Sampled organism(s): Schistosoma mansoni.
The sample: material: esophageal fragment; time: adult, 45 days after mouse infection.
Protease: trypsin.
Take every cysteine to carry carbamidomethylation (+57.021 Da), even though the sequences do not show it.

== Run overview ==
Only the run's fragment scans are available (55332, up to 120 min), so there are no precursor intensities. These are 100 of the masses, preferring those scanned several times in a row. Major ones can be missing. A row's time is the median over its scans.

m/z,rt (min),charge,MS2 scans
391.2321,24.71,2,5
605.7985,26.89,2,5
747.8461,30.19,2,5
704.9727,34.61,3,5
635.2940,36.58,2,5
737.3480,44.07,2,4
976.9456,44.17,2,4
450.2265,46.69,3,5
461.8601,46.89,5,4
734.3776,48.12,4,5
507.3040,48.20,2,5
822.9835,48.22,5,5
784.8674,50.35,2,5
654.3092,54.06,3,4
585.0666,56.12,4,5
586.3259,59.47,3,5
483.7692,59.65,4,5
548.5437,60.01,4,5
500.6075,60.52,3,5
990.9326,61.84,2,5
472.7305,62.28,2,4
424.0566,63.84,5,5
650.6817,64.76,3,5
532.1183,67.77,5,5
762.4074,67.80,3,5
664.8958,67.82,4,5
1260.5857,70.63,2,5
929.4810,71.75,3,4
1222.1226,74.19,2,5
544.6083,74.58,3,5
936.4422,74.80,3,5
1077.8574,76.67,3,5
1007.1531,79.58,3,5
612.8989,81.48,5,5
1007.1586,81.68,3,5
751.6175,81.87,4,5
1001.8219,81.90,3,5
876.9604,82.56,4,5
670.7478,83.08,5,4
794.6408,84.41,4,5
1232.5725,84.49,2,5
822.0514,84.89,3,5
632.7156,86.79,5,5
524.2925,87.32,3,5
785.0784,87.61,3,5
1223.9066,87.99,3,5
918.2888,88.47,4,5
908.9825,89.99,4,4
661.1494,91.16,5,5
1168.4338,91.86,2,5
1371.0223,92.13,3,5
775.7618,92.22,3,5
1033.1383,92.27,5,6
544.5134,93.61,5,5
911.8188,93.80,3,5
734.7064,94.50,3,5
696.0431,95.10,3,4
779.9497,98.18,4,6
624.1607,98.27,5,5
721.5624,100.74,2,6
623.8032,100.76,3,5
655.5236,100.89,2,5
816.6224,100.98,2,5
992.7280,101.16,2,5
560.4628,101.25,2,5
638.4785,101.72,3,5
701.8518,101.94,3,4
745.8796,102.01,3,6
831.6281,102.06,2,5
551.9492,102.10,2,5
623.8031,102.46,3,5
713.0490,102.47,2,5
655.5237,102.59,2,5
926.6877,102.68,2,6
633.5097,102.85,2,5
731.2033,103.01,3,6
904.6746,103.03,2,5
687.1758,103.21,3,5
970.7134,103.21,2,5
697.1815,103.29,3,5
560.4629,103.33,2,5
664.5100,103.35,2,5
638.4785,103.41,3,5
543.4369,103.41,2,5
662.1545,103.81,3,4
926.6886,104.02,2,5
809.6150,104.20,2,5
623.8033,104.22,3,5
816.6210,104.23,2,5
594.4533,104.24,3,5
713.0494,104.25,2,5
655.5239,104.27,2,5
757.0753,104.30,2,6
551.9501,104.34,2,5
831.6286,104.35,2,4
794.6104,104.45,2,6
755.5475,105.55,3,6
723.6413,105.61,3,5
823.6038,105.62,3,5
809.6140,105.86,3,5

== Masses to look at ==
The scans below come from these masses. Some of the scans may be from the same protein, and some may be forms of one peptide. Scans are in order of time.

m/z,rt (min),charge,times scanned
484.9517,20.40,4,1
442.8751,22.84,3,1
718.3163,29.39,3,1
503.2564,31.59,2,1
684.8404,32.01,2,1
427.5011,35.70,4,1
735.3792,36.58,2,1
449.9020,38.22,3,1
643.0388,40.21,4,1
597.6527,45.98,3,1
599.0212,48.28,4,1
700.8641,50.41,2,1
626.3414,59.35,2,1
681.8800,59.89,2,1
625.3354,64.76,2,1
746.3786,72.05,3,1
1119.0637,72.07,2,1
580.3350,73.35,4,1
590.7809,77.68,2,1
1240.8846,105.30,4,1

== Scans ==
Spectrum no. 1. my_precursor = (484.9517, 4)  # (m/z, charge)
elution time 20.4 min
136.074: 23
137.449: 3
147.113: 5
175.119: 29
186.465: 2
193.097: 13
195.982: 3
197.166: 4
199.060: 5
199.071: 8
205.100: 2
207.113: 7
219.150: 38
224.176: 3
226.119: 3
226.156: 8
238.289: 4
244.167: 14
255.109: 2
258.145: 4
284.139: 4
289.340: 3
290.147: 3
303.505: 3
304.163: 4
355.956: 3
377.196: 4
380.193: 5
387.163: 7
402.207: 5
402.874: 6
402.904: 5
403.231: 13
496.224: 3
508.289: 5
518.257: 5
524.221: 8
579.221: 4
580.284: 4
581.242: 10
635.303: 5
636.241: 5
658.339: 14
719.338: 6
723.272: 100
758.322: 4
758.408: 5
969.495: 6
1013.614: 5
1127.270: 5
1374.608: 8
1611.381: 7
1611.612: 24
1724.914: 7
Best match: DRDHGYDCDERDVER (prob. 99%)
From: U4/U6.U5 small nuclear ribonucleoprotein 27 kDa protein (G4LVA5)
Fragment ions:
136.074: 23 immonium Y
137.449: 3 ?
147.113: 5 ?
175.119: 29 y1
186.465: 2 ?
193.097: 13 ?
195.982: 3 ?
197.166: 4 ?
199.060: 5 ?
199.071: 8 ?
205.100: 2 ?
207.113: 7 ?
219.150: 38 ?
224.176: 3 ?
226.119: 3 ?
226.156: 8 ?
238.289: 4 ?
244.167: 14 ?
255.109: 2 b2-NH3
258.145: 4 ?
284.139: 4 ?
289.340: 3 ?
290.147: 3 ?
303.505: 3 ?
304.163: 4 y2
355.956: 3 ?
377.196: 4 ?
380.193: 5 ?
387.163: 7 b3
402.207: 5 y6²⁺
402.874: 6 ?
402.904: 5 ?
403.231: 13 y3
496.224: 3 a4
508.289: 5 ?
518.257: 5 y4
524.221: 8 b4
579.221: 4 ?
580.284: 4 ?
581.242: 10 b5
635.303: 5 ?
636.241: 5 ?
658.339: 14 ?
719.338: 6 ?
723.272: 100 ?
758.322: 4 ?
758.408: 5 ?
969.495: 6 ?
1013.614: 5 ?
1127.270: 5 ?
1374.608: 8 ?
1611.381: 7 ?
1611.612: 24 ?
1724.914: 7 ?

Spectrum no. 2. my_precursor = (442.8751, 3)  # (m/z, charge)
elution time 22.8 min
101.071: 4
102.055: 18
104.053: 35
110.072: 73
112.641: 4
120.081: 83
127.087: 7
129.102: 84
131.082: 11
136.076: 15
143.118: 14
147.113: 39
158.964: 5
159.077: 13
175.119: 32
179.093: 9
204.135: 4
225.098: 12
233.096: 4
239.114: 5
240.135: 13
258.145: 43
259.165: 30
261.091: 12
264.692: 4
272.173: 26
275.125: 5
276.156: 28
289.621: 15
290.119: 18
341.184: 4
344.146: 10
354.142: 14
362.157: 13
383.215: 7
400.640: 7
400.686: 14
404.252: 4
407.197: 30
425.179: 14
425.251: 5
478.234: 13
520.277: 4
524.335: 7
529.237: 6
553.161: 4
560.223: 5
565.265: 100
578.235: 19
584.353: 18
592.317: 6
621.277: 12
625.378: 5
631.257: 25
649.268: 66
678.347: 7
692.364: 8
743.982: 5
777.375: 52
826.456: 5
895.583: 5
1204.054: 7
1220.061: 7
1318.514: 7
Best match: SHHTDAISAMEK (prob. 99%)
From: 1-acylglycerol-3-phosphate O-acyltransferase (A0A3Q0KB97)
Fragment ions:
101.071: 4 ?
102.055: 18 immonium E
104.053: 35 immonium M
110.072: 73 immonium H
112.641: 4 ?
120.081: 83 ?
127.087: 7 ?
129.102: 84 y1-H2O
131.082: 11 int(SA-CO)
136.076: 15 ?
143.118: 14 ?
147.113: 39 y1
158.964: 5 ?
159.077: 13 int(SA)
175.119: 32 ?
179.093: 9 ?
204.135: 4 ?
225.098: 12 b2
233.096: 4 int(ME-CO)
239.114: 5 int(HT)
240.135: 13 ?
258.145: 43 y2-H2O
259.165: 30 ?
261.091: 12 int(ME)
264.692: 4 ?
272.173: 26 ?
275.125: 5 int(HH)
276.156: 28 y2
289.621: 15 b5²⁺
290.119: 18 int(SAM)
341.184: 4 ?
344.146: 10 b3-H2O
354.142: 14 int(HTD)
362.157: 13 b3
383.215: 7 ?
400.640: 7 ?
400.686: 14 ?
404.252: 4 ?
407.197: 30 y3
425.179: 14 int(HTDA)
425.251: 5 ?
478.234: 13 y4
520.277: 4 ?
524.335: 7 ?
529.237: 6 ?
553.161: 4 ?
560.223: 5 b5-H2O
565.265: 100 y5
578.235: 19 b5
584.353: 18 ?
592.317: 6 ?
621.277: 12 a6
625.378: 5 ?
631.257: 25 b6-H2O
649.268: 66 b6
678.347: 7 y6
692.364: 8 ?
743.982: 5 ?
777.375: 52 ?
826.456: 5 ?
895.583: 5 ?
1204.054: 7 ?
1220.061: 7 ?
1318.514: 7 ?

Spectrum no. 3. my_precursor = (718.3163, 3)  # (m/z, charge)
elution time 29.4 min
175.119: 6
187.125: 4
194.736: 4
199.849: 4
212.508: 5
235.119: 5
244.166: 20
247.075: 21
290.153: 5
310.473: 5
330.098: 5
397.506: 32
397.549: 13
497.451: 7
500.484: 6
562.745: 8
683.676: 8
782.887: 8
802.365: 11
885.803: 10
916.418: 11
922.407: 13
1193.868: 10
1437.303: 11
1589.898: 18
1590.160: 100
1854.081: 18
Best match: MDIPHDVNNSNNSNNNEPK (prob. 90%)
From: Rgpr-related (A0A3Q0KKE7)
Fragment ions:
175.119: 6 ?
187.125: 4 ?
194.736: 4 ?
199.849: 4 ?
212.508: 5 ?
235.119: 5 y4-H2O²⁺
244.166: 20 y2
247.075: 21 b2
290.153: 5 ?
310.473: 5 ?
330.098: 5 ?
397.506: 32 ?
397.549: 13 ?
497.451: 7 ?
500.484: 6 ?
562.745: 8 ?
683.676: 8 ?
782.887: 8 ?
802.365: 11 y7
885.803: 10 ?
916.418: 11 y8
922.407: 13 b8
1193.868: 10 ?
1437.303: 11 ?
1589.898: 18 ?
1590.160: 100 ?
1854.081: 18 ?

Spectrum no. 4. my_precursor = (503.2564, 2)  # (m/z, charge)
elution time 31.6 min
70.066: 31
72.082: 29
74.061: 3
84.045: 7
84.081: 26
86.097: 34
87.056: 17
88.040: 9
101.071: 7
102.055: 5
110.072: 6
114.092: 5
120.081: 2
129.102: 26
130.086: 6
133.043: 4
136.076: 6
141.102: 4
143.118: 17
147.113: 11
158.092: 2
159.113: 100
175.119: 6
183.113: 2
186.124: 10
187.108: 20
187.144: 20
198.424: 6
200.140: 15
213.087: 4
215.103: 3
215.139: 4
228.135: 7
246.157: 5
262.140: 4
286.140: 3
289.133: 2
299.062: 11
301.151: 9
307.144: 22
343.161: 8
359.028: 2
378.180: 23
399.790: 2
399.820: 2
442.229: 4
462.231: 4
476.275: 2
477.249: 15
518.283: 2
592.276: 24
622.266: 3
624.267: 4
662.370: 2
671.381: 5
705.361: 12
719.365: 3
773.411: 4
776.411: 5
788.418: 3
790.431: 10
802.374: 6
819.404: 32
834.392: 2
Best match: SVNIDVACK (prob. 99%)
From: Retinol dehydrogenase 12 (A0A3Q0KVF6)
Fragment ions:
70.066: 31 ?
72.082: 29 immonium V
74.061: 3 ?
84.045: 7 ?
84.081: 26 immonium K-NH3
86.097: 34 immonium L/I
87.056: 17 immonium N
88.040: 9 immonium D
101.071: 7 ?
102.055: 5 ?
110.072: 6 ?
114.092: 5 ?
120.081: 2 ?
129.102: 26 y1-H2O
130.086: 6 y1-NH3
133.043: 4 immonium C(cam)
136.076: 6 ?
141.102: 4 ?
143.118: 17 ?
147.113: 11 y1
158.092: 2 ?
159.113: 100 a2
175.119: 6 ?
183.113: 2 ?
186.124: 10 ?
187.108: 20 b2
187.144: 20 ?
198.424: 6 ?
200.140: 15 int(NI-CO)
213.087: 4 ?
215.103: 3 int(DV)
215.139: 4 ?
228.135: 7 int(NI)
246.157: 5 ?
262.140: 4 ?
286.140: 3 int(DVA)
289.133: 2 y2-H2O
299.062: 11 ?
301.151: 9 b3
307.144: 22 y2
343.161: 8 int(NID)
359.028: 2 ?
378.180: 23 y3
399.790: 2 ?
399.820: 2 ?
442.229: 4 int(VNID)
462.231: 4 ?
476.275: 2 ?
477.249: 15 y4
518.283: 2 ?
592.276: 24 y5
622.266: 3 ?
624.267: 4 ?
662.370: 2 ?
671.381: 5 ?
705.361: 12 y6
719.365: 3 ?
773.411: 4 ?
776.411: 5 ?
788.418: 3 ?
790.431: 10 ?
802.374: 6 y7-NH3
819.404: 32 y7
834.392: 2 ?

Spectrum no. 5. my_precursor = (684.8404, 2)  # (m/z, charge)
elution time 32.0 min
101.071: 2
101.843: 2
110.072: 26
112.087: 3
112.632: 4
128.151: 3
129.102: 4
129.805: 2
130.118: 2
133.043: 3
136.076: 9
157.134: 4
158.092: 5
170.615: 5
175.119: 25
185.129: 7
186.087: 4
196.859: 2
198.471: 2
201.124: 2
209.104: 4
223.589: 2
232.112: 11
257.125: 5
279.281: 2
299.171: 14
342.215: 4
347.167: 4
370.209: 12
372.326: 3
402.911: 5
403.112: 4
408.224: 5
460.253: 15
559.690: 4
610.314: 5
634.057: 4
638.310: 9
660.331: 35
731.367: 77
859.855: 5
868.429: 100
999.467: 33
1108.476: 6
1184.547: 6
Best match: LANAMHAAELGDR (prob. 99%)
From: Retinol dehydrogenase 12 (A0A3Q0KVF6)
Fragment ions:
101.071: 2 ?
101.843: 2 ?
110.072: 26 immonium H
112.087: 3 immonium R-NH3
112.632: 4 ?
128.151: 3 ?
129.102: 4 ?
129.805: 2 ?
130.118: 2 ?
133.043: 3 ?
136.076: 9 ?
157.134: 4 a2
158.092: 5 y1-NH3
170.615: 5 ?
175.119: 25 y1
185.129: 7 b2
186.087: 4 int(AN)
196.859: 2 ?
198.471: 2 ?
201.124: 2 ?
209.104: 4 int(HA)
223.589: 2 ?
232.112: 11 ?
257.125: 5 int(ANA)
279.281: 2 ?
299.171: 14 b3
342.215: 4 a4
347.167: 4 y3
370.209: 12 b4
372.326: 3 ?
402.911: 5 ?
403.112: 4 ?
408.224: 5 ?
460.253: 15 y4
559.690: 4 ?
610.314: 5 a6
634.057: 4 ?
638.310: 9 b6
660.331: 35 y6
731.367: 77 y7
859.855: 5 ?
868.429: 100 y8
999.467: 33 y9
1108.476: 6 ?
1184.547: 6 y11

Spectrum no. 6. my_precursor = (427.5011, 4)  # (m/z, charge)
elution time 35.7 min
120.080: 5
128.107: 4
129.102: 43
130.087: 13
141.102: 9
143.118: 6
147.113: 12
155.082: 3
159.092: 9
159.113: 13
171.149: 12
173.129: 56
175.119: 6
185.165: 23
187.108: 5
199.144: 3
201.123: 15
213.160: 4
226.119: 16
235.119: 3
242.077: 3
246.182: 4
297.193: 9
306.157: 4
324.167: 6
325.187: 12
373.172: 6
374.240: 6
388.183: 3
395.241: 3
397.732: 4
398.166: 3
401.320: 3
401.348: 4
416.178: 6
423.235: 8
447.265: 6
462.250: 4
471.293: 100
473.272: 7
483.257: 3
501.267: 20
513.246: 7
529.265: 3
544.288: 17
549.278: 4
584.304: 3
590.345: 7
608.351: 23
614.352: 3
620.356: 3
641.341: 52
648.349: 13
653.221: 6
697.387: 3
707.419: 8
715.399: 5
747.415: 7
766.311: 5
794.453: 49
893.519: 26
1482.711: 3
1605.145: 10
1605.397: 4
Best match: LKDSGITVVSVHPGAVK (prob. 99%)
From: Retinol dehydrogenase 12 (A0A3Q0KVF6)
Fragment ions:
120.080: 5 ?
128.107: 4 ?
129.102: 43 y1-H2O
130.087: 13 y1-NH3
141.102: 9 ?
143.118: 6 ?
147.113: 12 y1
155.082: 3 ?
159.092: 9 ?
159.113: 13 y3²⁺
171.149: 12 ?
173.129: 56 ?
175.119: 6 ?
185.165: 23 ?
187.108: 5 ?
199.144: 3 ?
201.123: 15 ?
213.160: 4 ?
226.119: 16 int(PGA)
235.119: 3 ?
242.077: 3 ?
246.182: 4 y2
297.193: 9 ?
306.157: 4 int(SVH-H2O)
324.167: 6 int(SVH)
325.187: 12 int(PGAV)
373.172: 6 int(DSGI)
374.240: 6 y4
388.183: 3 int(KDSG)
395.241: 3 ?
397.732: 4 y8²⁺
398.166: 3 ?
401.320: 3 ?
401.348: 4 ?
416.178: 6 ?
423.235: 8 int(VSVH)
447.265: 6 y9²⁺
462.250: 4 ?
471.293: 100 y5
473.272: 7 a5
483.257: 3 b5-H2O
501.267: 20 b5
513.246: 7 ?
529.265: 3 ?
544.288: 17 ?
549.278: 4 ?
584.304: 3 ?
590.345: 7 ?
608.351: 23 y6
614.352: 3 b6
620.356: 3 ?
641.341: 52 ?
648.349: 13 ?
653.221: 6 ?
697.387: 3 b7-H2O
707.419: 8 y7
715.399: 5 b7
747.415: 7 ?
766.311: 5 ?
794.453: 49 y8
893.519: 26 y9
1482.711: 3 ?
1605.145: 10 ?
1605.397: 4 ?

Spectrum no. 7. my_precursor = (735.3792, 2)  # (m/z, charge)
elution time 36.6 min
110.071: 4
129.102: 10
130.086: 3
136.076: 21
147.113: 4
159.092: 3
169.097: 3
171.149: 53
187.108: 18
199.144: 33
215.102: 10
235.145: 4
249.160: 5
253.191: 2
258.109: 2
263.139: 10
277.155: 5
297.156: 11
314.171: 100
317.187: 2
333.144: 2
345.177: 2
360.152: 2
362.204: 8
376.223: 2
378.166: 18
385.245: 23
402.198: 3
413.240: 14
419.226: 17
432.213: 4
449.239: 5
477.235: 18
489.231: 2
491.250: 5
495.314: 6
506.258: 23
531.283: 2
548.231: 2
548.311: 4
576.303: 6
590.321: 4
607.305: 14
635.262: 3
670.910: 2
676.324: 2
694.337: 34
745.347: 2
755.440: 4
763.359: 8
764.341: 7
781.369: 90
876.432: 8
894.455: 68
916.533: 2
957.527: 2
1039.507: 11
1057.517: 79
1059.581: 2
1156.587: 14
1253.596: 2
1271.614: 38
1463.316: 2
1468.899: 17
Best match: VVDVYISSTSGNTK (prob. 99%)
From: SH3 domain-binding glutamic acid-rich-like protein (G4M0V9)
Fragment ions:
110.071: 4 ?
129.102: 10 y1-H2O
130.086: 3 y1-NH3
136.076: 21 immonium Y
147.113: 4 y1
159.092: 3 ?
169.097: 3 ?
171.149: 53 a2
187.108: 18 int(VD-CO)
199.144: 33 b2
215.102: 10 int(VD)
235.145: 4 int(VY-CO)
249.160: 5 int(YI-CO)
253.191: 2 ?
258.109: 2 ?
263.139: 10 int(VY)
277.155: 5 int(YI)
297.156: 11 ?
314.171: 100 b3
317.187: 2 ?
333.144: 2 ?
345.177: 2 y3-NH3
360.152: 2 int(TSGN)
362.204: 8 y3
376.223: 2 int(VYI)
378.166: 18 int(DVY)
385.245: 23 a4
402.198: 3 y4-NH3
413.240: 14 b4
419.226: 17 y4
432.213: 4 ?
449.239: 5 ?
477.235: 18 int(VDVY)
489.231: 2 y5-NH3
491.250: 5 int(DVYI)
495.314: 6 ?
506.258: 23 y5
531.283: 2 ?
548.231: 2 ?
548.311: 4 a5
576.303: 6 b5
590.321: 4 ?
607.305: 14 y6
635.262: 3 ?
670.910: 2 ?
676.324: 2 y7-H2O
694.337: 34 y7
745.347: 2 ?
755.440: 4 ?
763.359: 8 y8-H2O
764.341: 7 y8-NH3
781.369: 90 y8
876.432: 8 ?
894.455: 68 y9
916.533: 2 ?
957.527: 2 ?
1039.507: 11 y10-H2O
1057.517: 79 y10
1059.581: 2 ?
1156.587: 14 y11
1253.596: 2 y12-H2O
1271.614: 38 y12
1463.316: 2 ?
1468.899: 17 ?

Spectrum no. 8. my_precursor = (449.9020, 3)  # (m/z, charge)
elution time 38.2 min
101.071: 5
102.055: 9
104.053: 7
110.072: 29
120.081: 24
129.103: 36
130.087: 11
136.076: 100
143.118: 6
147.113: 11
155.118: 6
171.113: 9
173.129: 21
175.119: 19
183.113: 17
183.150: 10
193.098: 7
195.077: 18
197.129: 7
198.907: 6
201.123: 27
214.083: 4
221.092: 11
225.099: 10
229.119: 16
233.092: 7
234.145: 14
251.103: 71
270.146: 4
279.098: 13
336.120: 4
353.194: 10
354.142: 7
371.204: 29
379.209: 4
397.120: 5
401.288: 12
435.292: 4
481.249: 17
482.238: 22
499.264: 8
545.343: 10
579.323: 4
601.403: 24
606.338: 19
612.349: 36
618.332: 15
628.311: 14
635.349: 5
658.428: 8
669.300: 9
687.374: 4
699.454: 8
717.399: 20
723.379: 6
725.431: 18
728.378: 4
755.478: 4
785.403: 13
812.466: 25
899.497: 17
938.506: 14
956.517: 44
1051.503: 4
Best match: IDYGSSLLQHSK (prob. 99%)
From: Rgpr-related (A0A3Q0KKE7)
Fragment ions:
101.071: 5 immonium Q
102.055: 9 ?
104.053: 7 ?
110.072: 29 immonium H
120.081: 24 ?
129.103: 36 y1-H2O
130.087: 11 y1-NH3
136.076: 100 immonium Y
143.118: 6 ?
147.113: 11 y1
155.118: 6 ?
171.113: 9 ?
173.129: 21 ?
175.119: 19 ?
183.113: 17 ?
183.150: 10 ?
193.098: 7 int(YG-CO)
195.077: 18 ?
197.129: 7 ?
198.907: 6 ?
201.123: 27 a2
214.083: 4 ?
221.092: 11 int(YG)
225.099: 10 int(HS)
229.119: 16 b2
233.092: 7 ?
234.145: 14 y2
251.103: 71 int(DY-CO)
270.146: 4 ?
279.098: 13 int(DY)
336.120: 4 int(DYG)
353.194: 10 y3-H2O
354.142: 7 ?
371.204: 29 y3
379.209: 4 int(LQH)
397.120: 5 ?
401.288: 12 ?
435.292: 4 ?
481.249: 17 y4-H2O
482.238: 22 y4-NH3
499.264: 8 y4
545.343: 10 ?
579.323: 4 ?
601.403: 24 ?
606.338: 19 ?
612.349: 36 y5
618.332: 15 ?
628.311: 14 ?
635.349: 5 ?
658.428: 8 ?
669.300: 9 ?
687.374: 4 ?
699.454: 8 ?
717.399: 20 ?
723.379: 6 ?
725.431: 18 y6
728.378: 4 ?
755.478: 4 ?
785.403: 13 ?
812.466: 25 y7
899.497: 17 y8
938.506: 14 y9-H2O
956.517: 44 y9
1051.503: 4 ?
Likely interfering peptide: TDHPFAPITVVSNNRK (4+), giving 354.14 is b3, 618.33 is y5, 669.30 is b6, 717.40 is y6

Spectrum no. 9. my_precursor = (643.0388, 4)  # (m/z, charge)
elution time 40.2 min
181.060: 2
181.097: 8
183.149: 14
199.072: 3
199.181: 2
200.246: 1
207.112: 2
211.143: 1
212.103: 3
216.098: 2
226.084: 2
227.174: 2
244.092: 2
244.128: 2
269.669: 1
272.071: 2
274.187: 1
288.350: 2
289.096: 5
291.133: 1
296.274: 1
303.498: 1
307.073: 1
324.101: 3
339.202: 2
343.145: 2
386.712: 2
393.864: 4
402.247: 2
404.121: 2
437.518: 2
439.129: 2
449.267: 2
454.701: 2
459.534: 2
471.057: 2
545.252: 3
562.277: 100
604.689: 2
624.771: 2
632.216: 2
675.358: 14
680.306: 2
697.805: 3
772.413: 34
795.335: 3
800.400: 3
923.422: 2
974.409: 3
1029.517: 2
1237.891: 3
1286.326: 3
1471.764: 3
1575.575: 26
Best match: YCDKLDKPNMECENPICQVR (prob. 99%)
From: Putative adamts (A disintegrin and metalloprotease) (A0A3Q0KP96)
Fragment ions:
181.060: 2 ?
181.097: 8 ?
183.149: 14 int(PI-CO)
199.072: 3 ?
199.181: 2 ?
200.246: 1 ?
207.112: 2 ?
211.143: 1 int(PI)
212.103: 3 int(PN)
216.098: 2 int(EN-CO)
226.084: 2 int(EN-H2O)
227.174: 2 ?
244.092: 2 int(EN)
244.128: 2 int(DK)
269.669: 1 ?
272.071: 2 ?
274.187: 1 y2
288.350: 2 ?
289.096: 5 int(CQ)
291.133: 1 ?
296.274: 1 ?
303.498: 1 ?
307.073: 1 ?
324.101: 3 b2
339.202: 2 ?
343.145: 2 int(PNM)
386.712: 2 y6²⁺
393.864: 4 ?
402.247: 2 y3
404.121: 2 int(CEN)
437.518: 2 ?
439.129: 2 b3
449.267: 2 ?
454.701: 2 ?
459.534: 2 ?
471.057: 2 ?
545.252: 3 y4-NH3
562.277: 100 y4
604.689: 2 ?
624.771: 2 b10-NH3²⁺
632.216: 2 int(PNMEC)
675.358: 14 y5
680.306: 2 b5
697.805: 3 b11²⁺
772.413: 34 y6
795.335: 3 b6
800.400: 3 ?
923.422: 2 b7
974.409: 3 ?
1029.517: 2 ?
1237.891: 3 ?
1286.326: 3 ?
1471.764: 3 ?
1575.575: 26 ?

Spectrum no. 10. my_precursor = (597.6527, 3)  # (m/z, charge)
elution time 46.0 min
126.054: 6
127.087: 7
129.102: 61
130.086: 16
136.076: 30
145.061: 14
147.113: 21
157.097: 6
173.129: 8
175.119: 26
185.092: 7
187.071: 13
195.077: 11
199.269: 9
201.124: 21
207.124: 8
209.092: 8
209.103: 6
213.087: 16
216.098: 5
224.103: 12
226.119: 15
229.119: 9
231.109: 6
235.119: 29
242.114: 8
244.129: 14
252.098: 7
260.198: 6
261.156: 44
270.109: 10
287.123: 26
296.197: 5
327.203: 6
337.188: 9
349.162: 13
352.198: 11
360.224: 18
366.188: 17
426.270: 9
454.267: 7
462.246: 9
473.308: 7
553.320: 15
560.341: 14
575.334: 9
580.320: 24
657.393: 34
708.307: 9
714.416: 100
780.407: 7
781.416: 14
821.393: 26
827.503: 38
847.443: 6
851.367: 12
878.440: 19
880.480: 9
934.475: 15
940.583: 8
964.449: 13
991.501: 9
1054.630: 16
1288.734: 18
Best match: [Acetyl]-TSGSQPHNLIGPSLVNK (prob. 99%)
From: Putative tegumental protein; Tegumental antigen (A0A3Q0KHY3)
Fragment ions:
126.054: 6 ?
127.087: 7 ?
129.102: 61 y1-H2O
130.086: 16 y1-NH3
136.076: 30 ?
145.061: 14 ?
147.113: 21 y1
157.097: 6 ?
173.129: 8 ?
175.119: 26 ?
185.092: 7 ?
187.071: 13 ?
195.077: 11 ?
199.269: 9 ?
201.124: 21 ?
207.124: 8 ?
209.092: 8 ?
209.103: 6 ?
213.087: 16 b2-H2O
216.098: 5 ?
224.103: 12 int(GPS-H2O)
226.119: 15 ?
229.119: 9 ?
231.109: 6 ?
235.119: 29 ?
242.114: 8 int(GPS)
244.129: 14 y2-NH3
252.098: 7 ?
260.198: 6 ?
261.156: 44 y2
270.109: 10 b3-H2O
287.123: 26 ?
296.197: 5 ?
327.203: 6 int(LVN)
337.188: 9 ?
349.162: 13 int(PHN)
352.198: 11 ?
360.224: 18 y3
366.188: 17 ?
426.270: 9 ?
454.267: 7 ?
462.246: 9 int(PHNL)
473.308: 7 y4
553.320: 15 ?
560.341: 14 y5
575.334: 9 int(PHNLI)
580.320: 24 ?
657.393: 34 y6
708.307: 9 ?
714.416: 100 y7
780.407: 7 ?
781.416: 14 ?
821.393: 26 ?
827.503: 38 y8
847.443: 6 ?
851.367: 12 b8
878.440: 19 ?
880.480: 9 ?
934.475: 15 ?
940.583: 8 y9
964.449: 13 b9
991.501: 9 ?
1054.630: 16 y10
1288.734: 18 y12

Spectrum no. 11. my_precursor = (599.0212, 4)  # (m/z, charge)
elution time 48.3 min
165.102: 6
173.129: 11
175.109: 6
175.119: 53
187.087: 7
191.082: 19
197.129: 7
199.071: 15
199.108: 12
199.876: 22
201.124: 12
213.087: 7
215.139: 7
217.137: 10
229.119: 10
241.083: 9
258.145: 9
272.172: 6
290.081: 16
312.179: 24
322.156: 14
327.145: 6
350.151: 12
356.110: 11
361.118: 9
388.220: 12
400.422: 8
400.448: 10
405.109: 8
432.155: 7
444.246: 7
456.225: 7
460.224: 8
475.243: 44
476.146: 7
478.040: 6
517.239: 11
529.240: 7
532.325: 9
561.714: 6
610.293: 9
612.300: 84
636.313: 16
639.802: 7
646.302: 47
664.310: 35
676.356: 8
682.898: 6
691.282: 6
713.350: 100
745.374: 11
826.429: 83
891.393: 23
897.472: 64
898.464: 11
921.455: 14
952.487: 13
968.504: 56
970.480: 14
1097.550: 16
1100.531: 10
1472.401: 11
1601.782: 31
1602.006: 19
Best match: YWTGVGVEEDCEAALTHYHR (prob. 99%)
From: Sel-1-like protein, sel-1l (A0A5K4EMA1)
Fragment ions:
165.102: 6 ?
173.129: 11 ?
175.109: 6 ?
175.119: 53 y1
187.087: 7 ?
191.082: 19 ?
197.129: 7 int(LT-H2O)
199.071: 15 ?
199.108: 12 ?
199.876: 22 ?
201.124: 12 int(VE-CO)
213.087: 7 ?
215.139: 7 int(LT)
217.137: 10 ?
229.119: 10 int(VE)
241.083: 9 ?
258.145: 9 int(TGV)
272.172: 6 ?
290.081: 16 int(CE)
312.179: 24 y2
322.156: 14 a2
327.145: 6 ?
350.151: 12 b2
356.110: 11 ?
361.118: 9 int(CEA)
388.220: 12 ?
400.422: 8 ?
400.448: 10 ?
405.109: 8 int(EDC)
432.155: 7 int(CEAA)
444.246: 7 ?
456.225: 7 ?
460.224: 8 ?
475.243: 44 y3
476.146: 7 int(DCEA)
478.040: 6 ?
517.239: 11 ?
529.240: 7 ?
532.325: 9 ?
561.714: 6 ?
610.293: 9 ?
612.300: 84 y4
636.313: 16 a6
639.802: 7 ?
646.302: 47 b6-H2O
664.310: 35 b6
676.356: 8 ?
682.898: 6 ?
691.282: 6 ?
713.350: 100 y5
745.374: 11 b7-H2O
826.429: 83 y6
891.393: 23 ?
897.472: 64 y7
898.464: 11 ?
921.455: 14 ?
952.487: 13 ?
968.504: 56 y8
970.480: 14 ?
1097.550: 16 y9
1100.531: 10 ?
1472.401: 11 ?
1601.782: 31 ?
1602.006: 19 ?

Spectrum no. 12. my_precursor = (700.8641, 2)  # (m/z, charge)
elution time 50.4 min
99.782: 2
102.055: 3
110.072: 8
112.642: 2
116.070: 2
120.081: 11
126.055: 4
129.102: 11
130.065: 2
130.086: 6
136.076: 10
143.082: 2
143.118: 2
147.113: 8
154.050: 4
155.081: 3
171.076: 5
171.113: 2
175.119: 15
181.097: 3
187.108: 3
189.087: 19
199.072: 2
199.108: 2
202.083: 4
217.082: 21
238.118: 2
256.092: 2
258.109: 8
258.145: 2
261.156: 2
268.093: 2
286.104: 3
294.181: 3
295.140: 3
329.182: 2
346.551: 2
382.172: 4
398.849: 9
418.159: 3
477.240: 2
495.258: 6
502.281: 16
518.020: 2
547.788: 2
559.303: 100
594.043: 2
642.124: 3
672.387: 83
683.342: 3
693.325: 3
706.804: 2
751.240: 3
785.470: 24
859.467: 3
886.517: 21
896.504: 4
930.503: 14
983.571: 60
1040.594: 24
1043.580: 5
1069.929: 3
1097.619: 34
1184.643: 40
Best match: SESGGPTLLGPMVR (prob. 99%)
From: Sel-1-like protein, sel-1l (A0A5K4EMA1)
Fragment ions:
99.782: 2 ?
102.055: 3 immonium E
110.072: 8 ?
112.642: 2 ?
116.070: 2 ?
120.081: 11 ?
126.055: 4 ?
129.102: 11 ?
130.065: 2 ?
130.086: 6 ?
136.076: 10 ?
143.082: 2 ?
143.118: 2 int(LG-CO)
147.113: 8 ?
154.050: 4 ?
155.081: 3 int(GP)
171.076: 5 ?
171.113: 2 int(LG)
175.119: 15 y1
181.097: 3 int(PT-H2O)
187.108: 3 ?
189.087: 19 a2
199.072: 2 b2-H2O
199.108: 2 int(PT)
202.083: 4 int(SGG)
217.082: 21 b2
238.118: 2 ?
256.092: 2 ?
258.109: 8 ?
258.145: 2 ?
261.156: 2 ?
268.093: 2 ?
286.104: 3 b3-H2O
294.181: 3 ?
295.140: 3 ?
329.182: 2 ?
346.551: 2 ?
382.172: 4 ?
398.849: 9 ?
418.159: 3 b5
477.240: 2 ?
495.258: 6 ?
502.281: 16 y4
518.020: 2 ?
547.788: 2 ?
559.303: 100 y5
594.043: 2 ?
642.124: 3 ?
672.387: 83 y6
683.342: 3 ?
693.325: 3 ?
706.804: 2 ?
751.240: 3 ?
785.470: 24 y7
859.467: 3 ?
886.517: 21 y8
896.504: 4 ?
930.503: 14 ?
983.571: 60 y9
1040.594: 24 y10
1043.580: 5 ?
1069.929: 3 ?
1097.619: 34 y11
1184.643: 40 y12

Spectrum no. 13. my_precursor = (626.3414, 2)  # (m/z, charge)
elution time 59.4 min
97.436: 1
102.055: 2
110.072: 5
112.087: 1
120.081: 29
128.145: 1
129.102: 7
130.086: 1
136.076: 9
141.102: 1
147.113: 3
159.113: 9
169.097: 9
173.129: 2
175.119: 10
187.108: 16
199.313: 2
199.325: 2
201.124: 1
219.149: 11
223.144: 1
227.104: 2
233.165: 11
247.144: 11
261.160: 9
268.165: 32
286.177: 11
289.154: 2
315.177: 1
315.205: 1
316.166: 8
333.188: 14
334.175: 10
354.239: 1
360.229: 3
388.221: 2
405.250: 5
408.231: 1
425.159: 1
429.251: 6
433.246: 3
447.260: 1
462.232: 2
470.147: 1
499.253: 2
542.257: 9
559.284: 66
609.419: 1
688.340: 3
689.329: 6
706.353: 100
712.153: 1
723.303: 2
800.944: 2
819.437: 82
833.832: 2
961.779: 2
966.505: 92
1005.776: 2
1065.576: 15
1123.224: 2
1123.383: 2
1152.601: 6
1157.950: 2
Best match: VSVFIFPEGTR (prob. 99%)
From: 1-acylglycerol-3-phosphate O-acyltransferase (A0A3Q0KB97)
Fragment ions:
97.436: 1 ?
102.055: 2 immonium E
110.072: 5 ?
112.087: 1 immonium R-NH3
120.081: 29 immonium F
128.145: 1 ?
129.102: 7 ?
130.086: 1 ?
136.076: 9 ?
141.102: 1 ?
147.113: 3 ?
159.113: 9 a2
169.097: 9 b2-H2O
173.129: 2 ?
175.119: 10 y1
187.108: 16 b2
199.313: 2 ?
199.325: 2 ?
201.124: 1 ?
219.149: 11 int(VF-CO)
223.144: 1 ?
227.104: 2 int(PE)
233.165: 11 int(FI-CO)
247.144: 11 int(VF)
261.160: 9 int(FI)
268.165: 32 b3-H2O
286.177: 11 b3
289.154: 2 ?
315.177: 1 y3-H2O
315.205: 1 ?
316.166: 8 int(SVF-H2O)
333.188: 14 y3
334.175: 10 int(SVF)
354.239: 1 ?
360.229: 3 int(VFI)
388.221: 2 ?
405.250: 5 a4
408.231: 1 int(FIF)
425.159: 1 ?
429.251: 6 ?
433.246: 3 b4
447.260: 1 int(SVFI)
462.232: 2 y4
470.147: 1 ?
499.253: 2 ?
542.257: 9 y5-NH3
559.284: 66 y5
609.419: 1 ?
688.340: 3 y6-H2O
689.329: 6 y6-NH3
706.353: 100 y6
712.153: 1 ?
723.303: 2 ?
800.944: 2 ?
819.437: 82 y7
833.832: 2 ?
961.779: 2 ?
966.505: 92 y8
1005.776: 2 ?
1065.576: 15 y9
1123.224: 2 ?
1123.383: 2 ?
1152.601: 6 y10
1157.950: 2 ?

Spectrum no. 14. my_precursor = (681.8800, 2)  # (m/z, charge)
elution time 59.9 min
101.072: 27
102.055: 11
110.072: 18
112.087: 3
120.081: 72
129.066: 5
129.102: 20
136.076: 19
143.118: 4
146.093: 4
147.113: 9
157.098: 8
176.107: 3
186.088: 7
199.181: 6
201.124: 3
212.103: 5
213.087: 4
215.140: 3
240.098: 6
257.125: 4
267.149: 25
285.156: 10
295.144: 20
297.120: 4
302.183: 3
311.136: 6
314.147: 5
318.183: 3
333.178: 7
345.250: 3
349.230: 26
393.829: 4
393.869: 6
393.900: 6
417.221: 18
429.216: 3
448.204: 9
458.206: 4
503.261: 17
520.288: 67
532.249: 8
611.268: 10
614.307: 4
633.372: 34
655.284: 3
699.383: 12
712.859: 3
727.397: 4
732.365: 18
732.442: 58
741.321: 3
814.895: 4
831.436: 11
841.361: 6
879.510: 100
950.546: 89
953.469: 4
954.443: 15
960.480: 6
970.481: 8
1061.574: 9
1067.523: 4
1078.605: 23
Best match: VGQQAFVIPFTR (prob. 99%)
From: Putative adamts (A disintegrin and metalloprotease) (A0A3Q0KP96)
Fragment ions:
101.072: 27 immonium Q
102.055: 11 ?
110.072: 18 ?
112.087: 3 immonium R-NH3
120.081: 72 immonium F
129.066: 5 ?
129.102: 20 a2
136.076: 19 ?
143.118: 4 ?
146.093: 4 ?
147.113: 9 ?
157.098: 8 b2
176.107: 3 ?
186.088: 7 int(GQ)
199.181: 6 ?
201.124: 3 ?
212.103: 5 ?
213.087: 4 ?
215.140: 3 ?
240.098: 6 ?
257.125: 4 int(QQ)
267.149: 25 ?
285.156: 10 b3
295.144: 20 ?
297.120: 4 ?
302.183: 3 ?
311.136: 6 ?
314.147: 5 int(GQQ)
318.183: 3 int(AFV)
333.178: 7 ?
345.250: 3 ?
349.230: 26 ?
393.829: 4 ?
393.869: 6 ?
393.900: 6 ?
417.221: 18 ?
429.216: 3 ?
448.204: 9 ?
458.206: 4 ?
503.261: 17 y4-NH3
520.288: 67 y4
532.249: 8 ?
611.268: 10 ?
614.307: 4 ?
633.372: 34 y5
655.284: 3 ?
699.383: 12 ?
712.859: 3 ?
727.397: 4 ?
732.365: 18 ?
732.442: 58 y6
741.321: 3 ?
814.895: 4 ?
831.436: 11 ?
841.361: 6 ?
879.510: 100 y7
950.546: 89 y8
953.469: 4 ?
954.443: 15 ?
960.480: 6 ?
970.481: 8 ?
1061.574: 9 y9-NH3
1067.523: 4 ?
1078.605: 23 y9

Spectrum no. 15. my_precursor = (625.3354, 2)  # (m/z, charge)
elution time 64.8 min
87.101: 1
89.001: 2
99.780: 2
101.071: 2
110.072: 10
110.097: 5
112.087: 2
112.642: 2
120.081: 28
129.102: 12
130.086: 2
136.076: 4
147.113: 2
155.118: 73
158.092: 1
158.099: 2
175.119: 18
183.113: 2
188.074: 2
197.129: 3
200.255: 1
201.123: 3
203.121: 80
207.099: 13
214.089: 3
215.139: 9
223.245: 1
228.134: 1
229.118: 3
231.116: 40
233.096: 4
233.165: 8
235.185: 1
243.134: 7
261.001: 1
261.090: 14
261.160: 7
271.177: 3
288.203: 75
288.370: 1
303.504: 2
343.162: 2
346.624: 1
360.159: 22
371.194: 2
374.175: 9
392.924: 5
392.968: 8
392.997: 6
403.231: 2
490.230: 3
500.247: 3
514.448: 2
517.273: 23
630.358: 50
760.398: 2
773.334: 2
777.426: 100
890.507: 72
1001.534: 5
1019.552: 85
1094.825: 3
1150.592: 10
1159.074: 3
Best match: VMELFINDLR (prob. 99%)
From: Putative tegumental protein; Tegumental antigen (A0A3Q0KHY3)
Fragment ions:
87.101: 1 ?
89.001: 2 ?
99.780: 2 ?
101.071: 2 ?
110.072: 10 ?
110.097: 5 ?
112.087: 2 immonium R-NH3
112.642: 2 ?
120.081: 28 immonium F
129.102: 12 ?
130.086: 2 ?
136.076: 4 ?
147.113: 2 ?
155.118: 73 ?
158.092: 1 y1-NH3
158.099: 2 ?
175.119: 18 y1
183.113: 2 ?
188.074: 2 ?
197.129: 3 ?
200.255: 1 ?
201.123: 3 int(DL-CO)
203.121: 80 a2
207.099: 13 ?
214.089: 3 ?
215.139: 9 int(EL-CO)
223.245: 1 ?
228.134: 1 int(IN)
229.118: 3 int(DL)
231.116: 40 b2
233.096: 4 int(ME-CO)
233.165: 8 int(LF-CO)
235.185: 1 ?
243.134: 7 int(EL)
261.001: 1 ?
261.090: 14 int(ME)
261.160: 7 int(LF)
271.177: 3 y2-NH3
288.203: 75 y2
288.370: 1 ?
303.504: 2 ?
343.162: 2 int(IND)
346.624: 1 ?
360.159: 22 b3
371.194: 2 ?
374.175: 9 int(MEL)
392.924: 5 ?
392.968: 8 ?
392.997: 6 ?
403.231: 2 y3
490.230: 3 int(FIND)
500.247: 3 y4-NH3
514.448: 2 ?
517.273: 23 y4
630.358: 50 y5
760.398: 2 y6-NH3
773.334: 2 ?
777.426: 100 y6
890.507: 72 y7
1001.534: 5 y8-H2O
1019.552: 85 y8
1094.825: 3 ?
1150.592: 10 y9
1159.074: 3 ?

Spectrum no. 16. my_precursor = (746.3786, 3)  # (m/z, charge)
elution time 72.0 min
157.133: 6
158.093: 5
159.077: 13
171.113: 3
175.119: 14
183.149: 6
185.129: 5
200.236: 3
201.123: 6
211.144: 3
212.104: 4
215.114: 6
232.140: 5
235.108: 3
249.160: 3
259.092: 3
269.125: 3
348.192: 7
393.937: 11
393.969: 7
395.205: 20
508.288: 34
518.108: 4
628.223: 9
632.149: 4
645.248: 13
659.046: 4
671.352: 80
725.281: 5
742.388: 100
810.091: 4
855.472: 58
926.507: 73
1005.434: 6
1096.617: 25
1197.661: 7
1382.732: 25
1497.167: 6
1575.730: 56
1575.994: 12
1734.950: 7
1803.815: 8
Best match: SAEENNPIGQTGLALAYLYGR (prob. 99%)
From: Sel-1-like protein, sel-1l (A0A5K4EMA1)
Fragment ions:
157.133: 6 int(LA-CO)
158.093: 5 y1-NH3
159.077: 13 b2
171.113: 3 int(IG)
175.119: 14 y1
183.149: 6 int(PI-CO)
185.129: 5 int(LA)
200.236: 3 ?
201.123: 6 ?
211.144: 3 int(PI)
212.104: 4 int(NP)
215.114: 6 y2-NH3
232.140: 5 y2
235.108: 3 int(AY)
249.160: 3 ?
259.092: 3 int(EE)
269.125: 3 ?
348.192: 7 int(LAY)
393.937: 11 ?
393.969: 7 ?
395.205: 20 y3
508.288: 34 y4
518.108: 4 ?
628.223: 9 b6-NH3
632.149: 4 ?
645.248: 13 b6
659.046: 4 ?
671.352: 80 y5
725.281: 5 b7-NH3
742.388: 100 y6
810.091: 4 ?
855.472: 58 y7
926.507: 73 y8
1005.434: 6 ?
1096.617: 25 y10
1197.661: 7 y11
1382.732: 25 y13
1497.167: 6 ?
1575.730: 56 ?
1575.994: 12 ?
1734.950: 7 ?
1803.815: 8 ?

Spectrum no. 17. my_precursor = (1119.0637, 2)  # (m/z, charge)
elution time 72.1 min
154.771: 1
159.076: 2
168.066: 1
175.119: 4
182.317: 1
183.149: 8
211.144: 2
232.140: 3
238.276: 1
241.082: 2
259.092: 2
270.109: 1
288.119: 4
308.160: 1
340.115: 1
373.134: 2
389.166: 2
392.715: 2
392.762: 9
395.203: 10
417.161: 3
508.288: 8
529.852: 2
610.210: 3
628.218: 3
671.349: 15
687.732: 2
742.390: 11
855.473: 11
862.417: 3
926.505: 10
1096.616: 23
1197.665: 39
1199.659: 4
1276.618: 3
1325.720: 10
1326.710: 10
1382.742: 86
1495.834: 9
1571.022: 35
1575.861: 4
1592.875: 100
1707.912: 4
Same neutral mass as scan 16, at another charge and at about the same time. Recurring here: scan 16's y4, y5, y6, y7, y8, y10, y11 and y13.
Best match: SAEENNPIGQTGLALAYLYGR (prob. 99%)
From: Sel-1-like protein, sel-1l (A0A5K4EMA1)
Fragment ions:
154.771: 1 ?
159.076: 2 b2
168.066: 1 ?
175.119: 4 y1
182.317: 1 ?
183.149: 8 int(PI-CO)
211.144: 2 int(PI)
232.140: 3 y2
238.276: 1 ?
241.082: 2 int(EE-H2O)
259.092: 2 int(EE)
270.109: 1 b3-H2O
288.119: 4 b3
308.160: 1 ?
340.115: 1 ?
373.134: 2 int(EEN)
389.166: 2 a4
392.715: 2 ?
392.762: 9 ?
395.203: 10 y3
417.161: 3 b4
508.288: 8 y4
529.852: 2 ?
610.210: 3 ?
628.218: 3 b6-NH3
671.349: 15 y5
687.732: 2 ?
742.390: 11 y6
855.473: 11 y7
862.417: 3 ?
926.505: 10 y8
1096.616: 23 y10
1197.665: 39 y11
1199.659: 4 ?
1276.618: 3 ?
1325.720: 10 y12
1326.710: 10 ?
1382.742: 86 y13
1495.834: 9 y14
1571.022: 35 ?
1575.861: 4 y15-NH3
1592.875: 100 y15
1707.912: 4 ?

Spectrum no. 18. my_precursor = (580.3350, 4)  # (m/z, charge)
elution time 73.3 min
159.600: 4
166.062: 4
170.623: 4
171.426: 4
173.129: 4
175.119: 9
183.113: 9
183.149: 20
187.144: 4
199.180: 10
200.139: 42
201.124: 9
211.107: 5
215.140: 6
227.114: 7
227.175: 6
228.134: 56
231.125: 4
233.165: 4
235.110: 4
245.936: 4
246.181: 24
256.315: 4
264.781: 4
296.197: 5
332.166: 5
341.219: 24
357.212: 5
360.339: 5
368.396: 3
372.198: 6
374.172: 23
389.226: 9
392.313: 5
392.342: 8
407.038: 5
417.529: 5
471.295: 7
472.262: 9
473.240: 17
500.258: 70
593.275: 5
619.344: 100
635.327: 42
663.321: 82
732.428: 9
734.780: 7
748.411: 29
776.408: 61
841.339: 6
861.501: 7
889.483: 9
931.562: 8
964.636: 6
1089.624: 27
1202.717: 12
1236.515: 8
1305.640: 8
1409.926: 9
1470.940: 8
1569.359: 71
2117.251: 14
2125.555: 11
Best match: SRQQYIINILSAAKIPFEVK (prob. 99%)
From: SH3 domain-binding glutamic acid-rich-like protein (G4M0V9)
Fragment ions:
159.600: 4 ?
166.062: 4 ?
170.623: 4 ?
171.426: 4 ?
173.129: 4 int(LS-CO)
175.119: 9 ?
183.113: 9 int(LS-H2O)
183.149: 20 ?
187.144: 4 ?
199.180: 10 int(II-CO)
200.139: 42 int(AK)
201.124: 9 int(LS)
211.107: 5 ?
215.140: 6 ?
227.114: 7 b2-NH3
227.175: 6 int(II)
228.134: 56 int(IN)
231.125: 4 ?
233.165: 4 ?
235.110: 4 ?
245.936: 4 ?
246.181: 24 y2
256.315: 4 ?
264.781: 4 ?
296.197: 5 ?
332.166: 5 b5²⁺
341.219: 24 int(IIN)
357.212: 5 y3-H2O
360.339: 5 ?
368.396: 3 ?
372.198: 6 b3
374.172: 23 int(PFE)
389.226: 9 ?
392.313: 5 ?
392.342: 8 ?
407.038: 5 ?
417.529: 5 ?
471.295: 7 ?
472.262: 9 a4
473.240: 17 int(PFEV)
500.258: 70 b4
593.275: 5 ?
619.344: 100 y5
635.327: 42 a5
663.321: 82 b5
732.428: 9 y6
734.780: 7 ?
748.411: 29 a6
776.408: 61 b6
841.339: 6 ?
861.501: 7 ?
889.483: 9 b7
931.562: 8 y8
964.636: 6 ?
1089.624: 27 y10
1202.717: 12 y11
1236.515: 8 ?
1305.640: 8 ?
1409.926: 9 ?
1470.940: 8 ?
1569.359: 71 ?
2117.251: 14 ?
2125.555: 11 ?

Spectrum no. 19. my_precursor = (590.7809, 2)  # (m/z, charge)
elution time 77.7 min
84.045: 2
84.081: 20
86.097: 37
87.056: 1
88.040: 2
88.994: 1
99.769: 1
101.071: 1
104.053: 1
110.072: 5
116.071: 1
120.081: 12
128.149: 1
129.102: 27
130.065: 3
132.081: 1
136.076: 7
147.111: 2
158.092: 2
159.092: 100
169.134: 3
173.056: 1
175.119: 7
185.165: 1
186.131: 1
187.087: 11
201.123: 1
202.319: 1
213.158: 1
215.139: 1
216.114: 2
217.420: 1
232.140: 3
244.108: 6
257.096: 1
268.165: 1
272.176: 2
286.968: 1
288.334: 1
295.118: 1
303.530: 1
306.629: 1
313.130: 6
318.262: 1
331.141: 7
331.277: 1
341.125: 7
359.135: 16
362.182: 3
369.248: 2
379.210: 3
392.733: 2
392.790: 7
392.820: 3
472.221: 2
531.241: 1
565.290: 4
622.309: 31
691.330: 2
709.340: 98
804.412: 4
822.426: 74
Best match: DGWLSGWFGR (prob. 99%)
From: Rgpr-related (A0A3Q0KKE7)
Fragment ions:
84.045: 2 ?
84.081: 20 ?
86.097: 37 immonium L/I
87.056: 1 ?
88.040: 2 a1
88.994: 1 ?
99.769: 1 ?
101.071: 1 ?
104.053: 1 ?
110.072: 5 ?
116.071: 1 ?
120.081: 12 immonium F
128.149: 1 ?
129.102: 27 ?
130.065: 3 ?
132.081: 1 ?
136.076: 7 ?
147.111: 2 ?
158.092: 2 y1-NH3
159.092: 100 immonium W
169.134: 3 ?
173.056: 1 b2
175.119: 7 y1
185.165: 1 ?
186.131: 1 ?
187.087: 11 ?
201.123: 1 int(LS)
202.319: 1 ?
213.158: 1 ?
215.139: 1 ?
216.114: 2 int(GW-CO)
217.420: 1 ?
232.140: 3 y2
244.108: 6 int(GW)
257.096: 1 ?
268.165: 1 ?
272.176: 2 ?
286.968: 1 ?
288.334: 1 ?
295.118: 1 ?
303.530: 1 ?
306.629: 1 ?
313.130: 6 ?
318.262: 1 ?
331.141: 7 a3
331.277: 1 ?
341.125: 7 b3-H2O
359.135: 16 b3
362.182: 3 y3-NH3
369.248: 2 ?
379.210: 3 y3
392.733: 2 ?
392.790: 7 ?
392.820: 3 ?
472.221: 2 b4
531.241: 1 ?
565.290: 4 y4
622.309: 31 y5
691.330: 2 y6-H2O
709.340: 98 y6
804.412: 4 y7-H2O
822.426: 74 y7

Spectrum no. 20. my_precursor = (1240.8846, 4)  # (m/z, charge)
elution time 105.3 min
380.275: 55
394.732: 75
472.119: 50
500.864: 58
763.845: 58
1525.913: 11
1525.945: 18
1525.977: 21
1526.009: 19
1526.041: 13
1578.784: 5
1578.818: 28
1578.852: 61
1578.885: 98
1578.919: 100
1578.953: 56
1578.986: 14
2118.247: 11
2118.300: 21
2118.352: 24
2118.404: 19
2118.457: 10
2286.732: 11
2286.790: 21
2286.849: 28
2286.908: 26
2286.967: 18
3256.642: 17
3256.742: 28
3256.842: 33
Best match: unknown

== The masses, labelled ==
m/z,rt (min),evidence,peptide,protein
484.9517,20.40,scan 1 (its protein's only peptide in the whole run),DRDHGYDCDERDVER,U4/U6.U5 small nuclear ribonucleoprotein 27 kDa protein (G4LVA5) (rests on one peptide)
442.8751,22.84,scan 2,SHHTDAISAMEK,1-acylglycerol-3-phosphate O-acyltransferase (A0A3Q0KB97)
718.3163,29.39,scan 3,MDIPHDVNNSNNSNNNEPK,Rgpr-related (A0A3Q0KKE7)
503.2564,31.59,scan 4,SVNIDVACK,Retinol dehydrogenase 12 (A0A3Q0KVF6)
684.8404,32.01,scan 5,LANAMHAAELGDR,Retinol dehydrogenase 12 (A0A3Q0KVF6)
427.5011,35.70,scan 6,LKDSGITVVSVHPGAVK,Retinol dehydrogenase 12 (A0A3Q0KVF6)
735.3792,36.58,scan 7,VVDVYISSTSGNTK,SH3 domain-binding glutamic acid-rich-like protein (G4M0V9)
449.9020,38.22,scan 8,IDYGSSLLQHSK,Rgpr-related (A0A3Q0KKE7)
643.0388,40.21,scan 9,YCDKLDKPNMECENPICQVR,Putative adamts (A disintegrin and metalloprotease) (A0A3Q0KP96)
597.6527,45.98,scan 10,[Acetyl]-TSGSQPHNLIGPSLVNK,Putative tegumental protein; Tegumental antigen (A0A3Q0KHY3)
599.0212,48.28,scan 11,YWTGVGVEEDCEAALTHYHR,"Sel-1-like protein, sel-1l (A0A5K4EMA1)"
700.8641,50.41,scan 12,SESGGPTLLGPMVR,"Sel-1-like protein, sel-1l (A0A5K4EMA1)"
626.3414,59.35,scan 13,VSVFIFPEGTR,1-acylglycerol-3-phosphate O-acyltransferase (A0A3Q0KB97)
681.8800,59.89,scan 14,VGQQAFVIPFTR,Putative adamts (A disintegrin and metalloprotease) (A0A3Q0KP96)
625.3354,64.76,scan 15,VMELFINDLR,Putative tegumental protein; Tegumental antigen (A0A3Q0KHY3)
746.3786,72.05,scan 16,SAEENNPIGQTGLALAYLYGR,"Sel-1-like protein, sel-1l (A0A5K4EMA1)"
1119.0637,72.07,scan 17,SAEENNPIGQTGLALAYLYGR,"Sel-1-like protein, sel-1l (A0A5K4EMA1)"
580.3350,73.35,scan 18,SRQQYIINILSAAKIPFEVK,SH3 domain-binding glutamic acid-rich-like protein (G4M0V9)
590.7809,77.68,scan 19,DGWLSGWFGR,Rgpr-related (A0A3Q0KKE7)
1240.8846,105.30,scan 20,not assigned,-

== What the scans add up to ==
- Scans 2 and 13: 2 peptides of 1-acylglycerol-3-phosphate O-acyltransferase (A0A3Q0KB97). These scans cover residues 142-153 and 163-173 of its 265 residues.
- Scans 3, 8 and 19: 3 peptides of Rgpr-related (A0A3Q0KKE7). These scans cover residues 523-534, 1045-1063 and 1370-1379 of its 1517 residues.
- Scans 4, 5 and 6: 3 peptides of Retinol dehydrogenase 12 (A0A3Q0KVF6). These scans cover residues 75-83 and 211-240 of its 323 residues.
- Scans 7 and 18: 2 peptides of SH3 domain-binding glutamic acid-rich-like protein (G4M0V9). These scans cover residues 2-15 and 18-37 of its 106 residues.
- Scans 9 and 14: 2 peptides of Putative adamts (A disintegrin and metalloprotease) (A0A3Q0KP96). These scans cover residues 305-316 and 527-546 of its 661 residues.
- Scans 10 and 15: 2 peptides of Putative tegumental protein; Tegumental antigen (A0A3Q0KHY3). These scans cover residues 2-18 and 126-135 of its 206 residues.
- Scans 11, 12, 16 and 17: 3 peptides of Sel-1-like protein, sel-1l (A0A5K4EMA1). These scans cover residues 280-299, 312-325 and 431-451 of its 788 residues.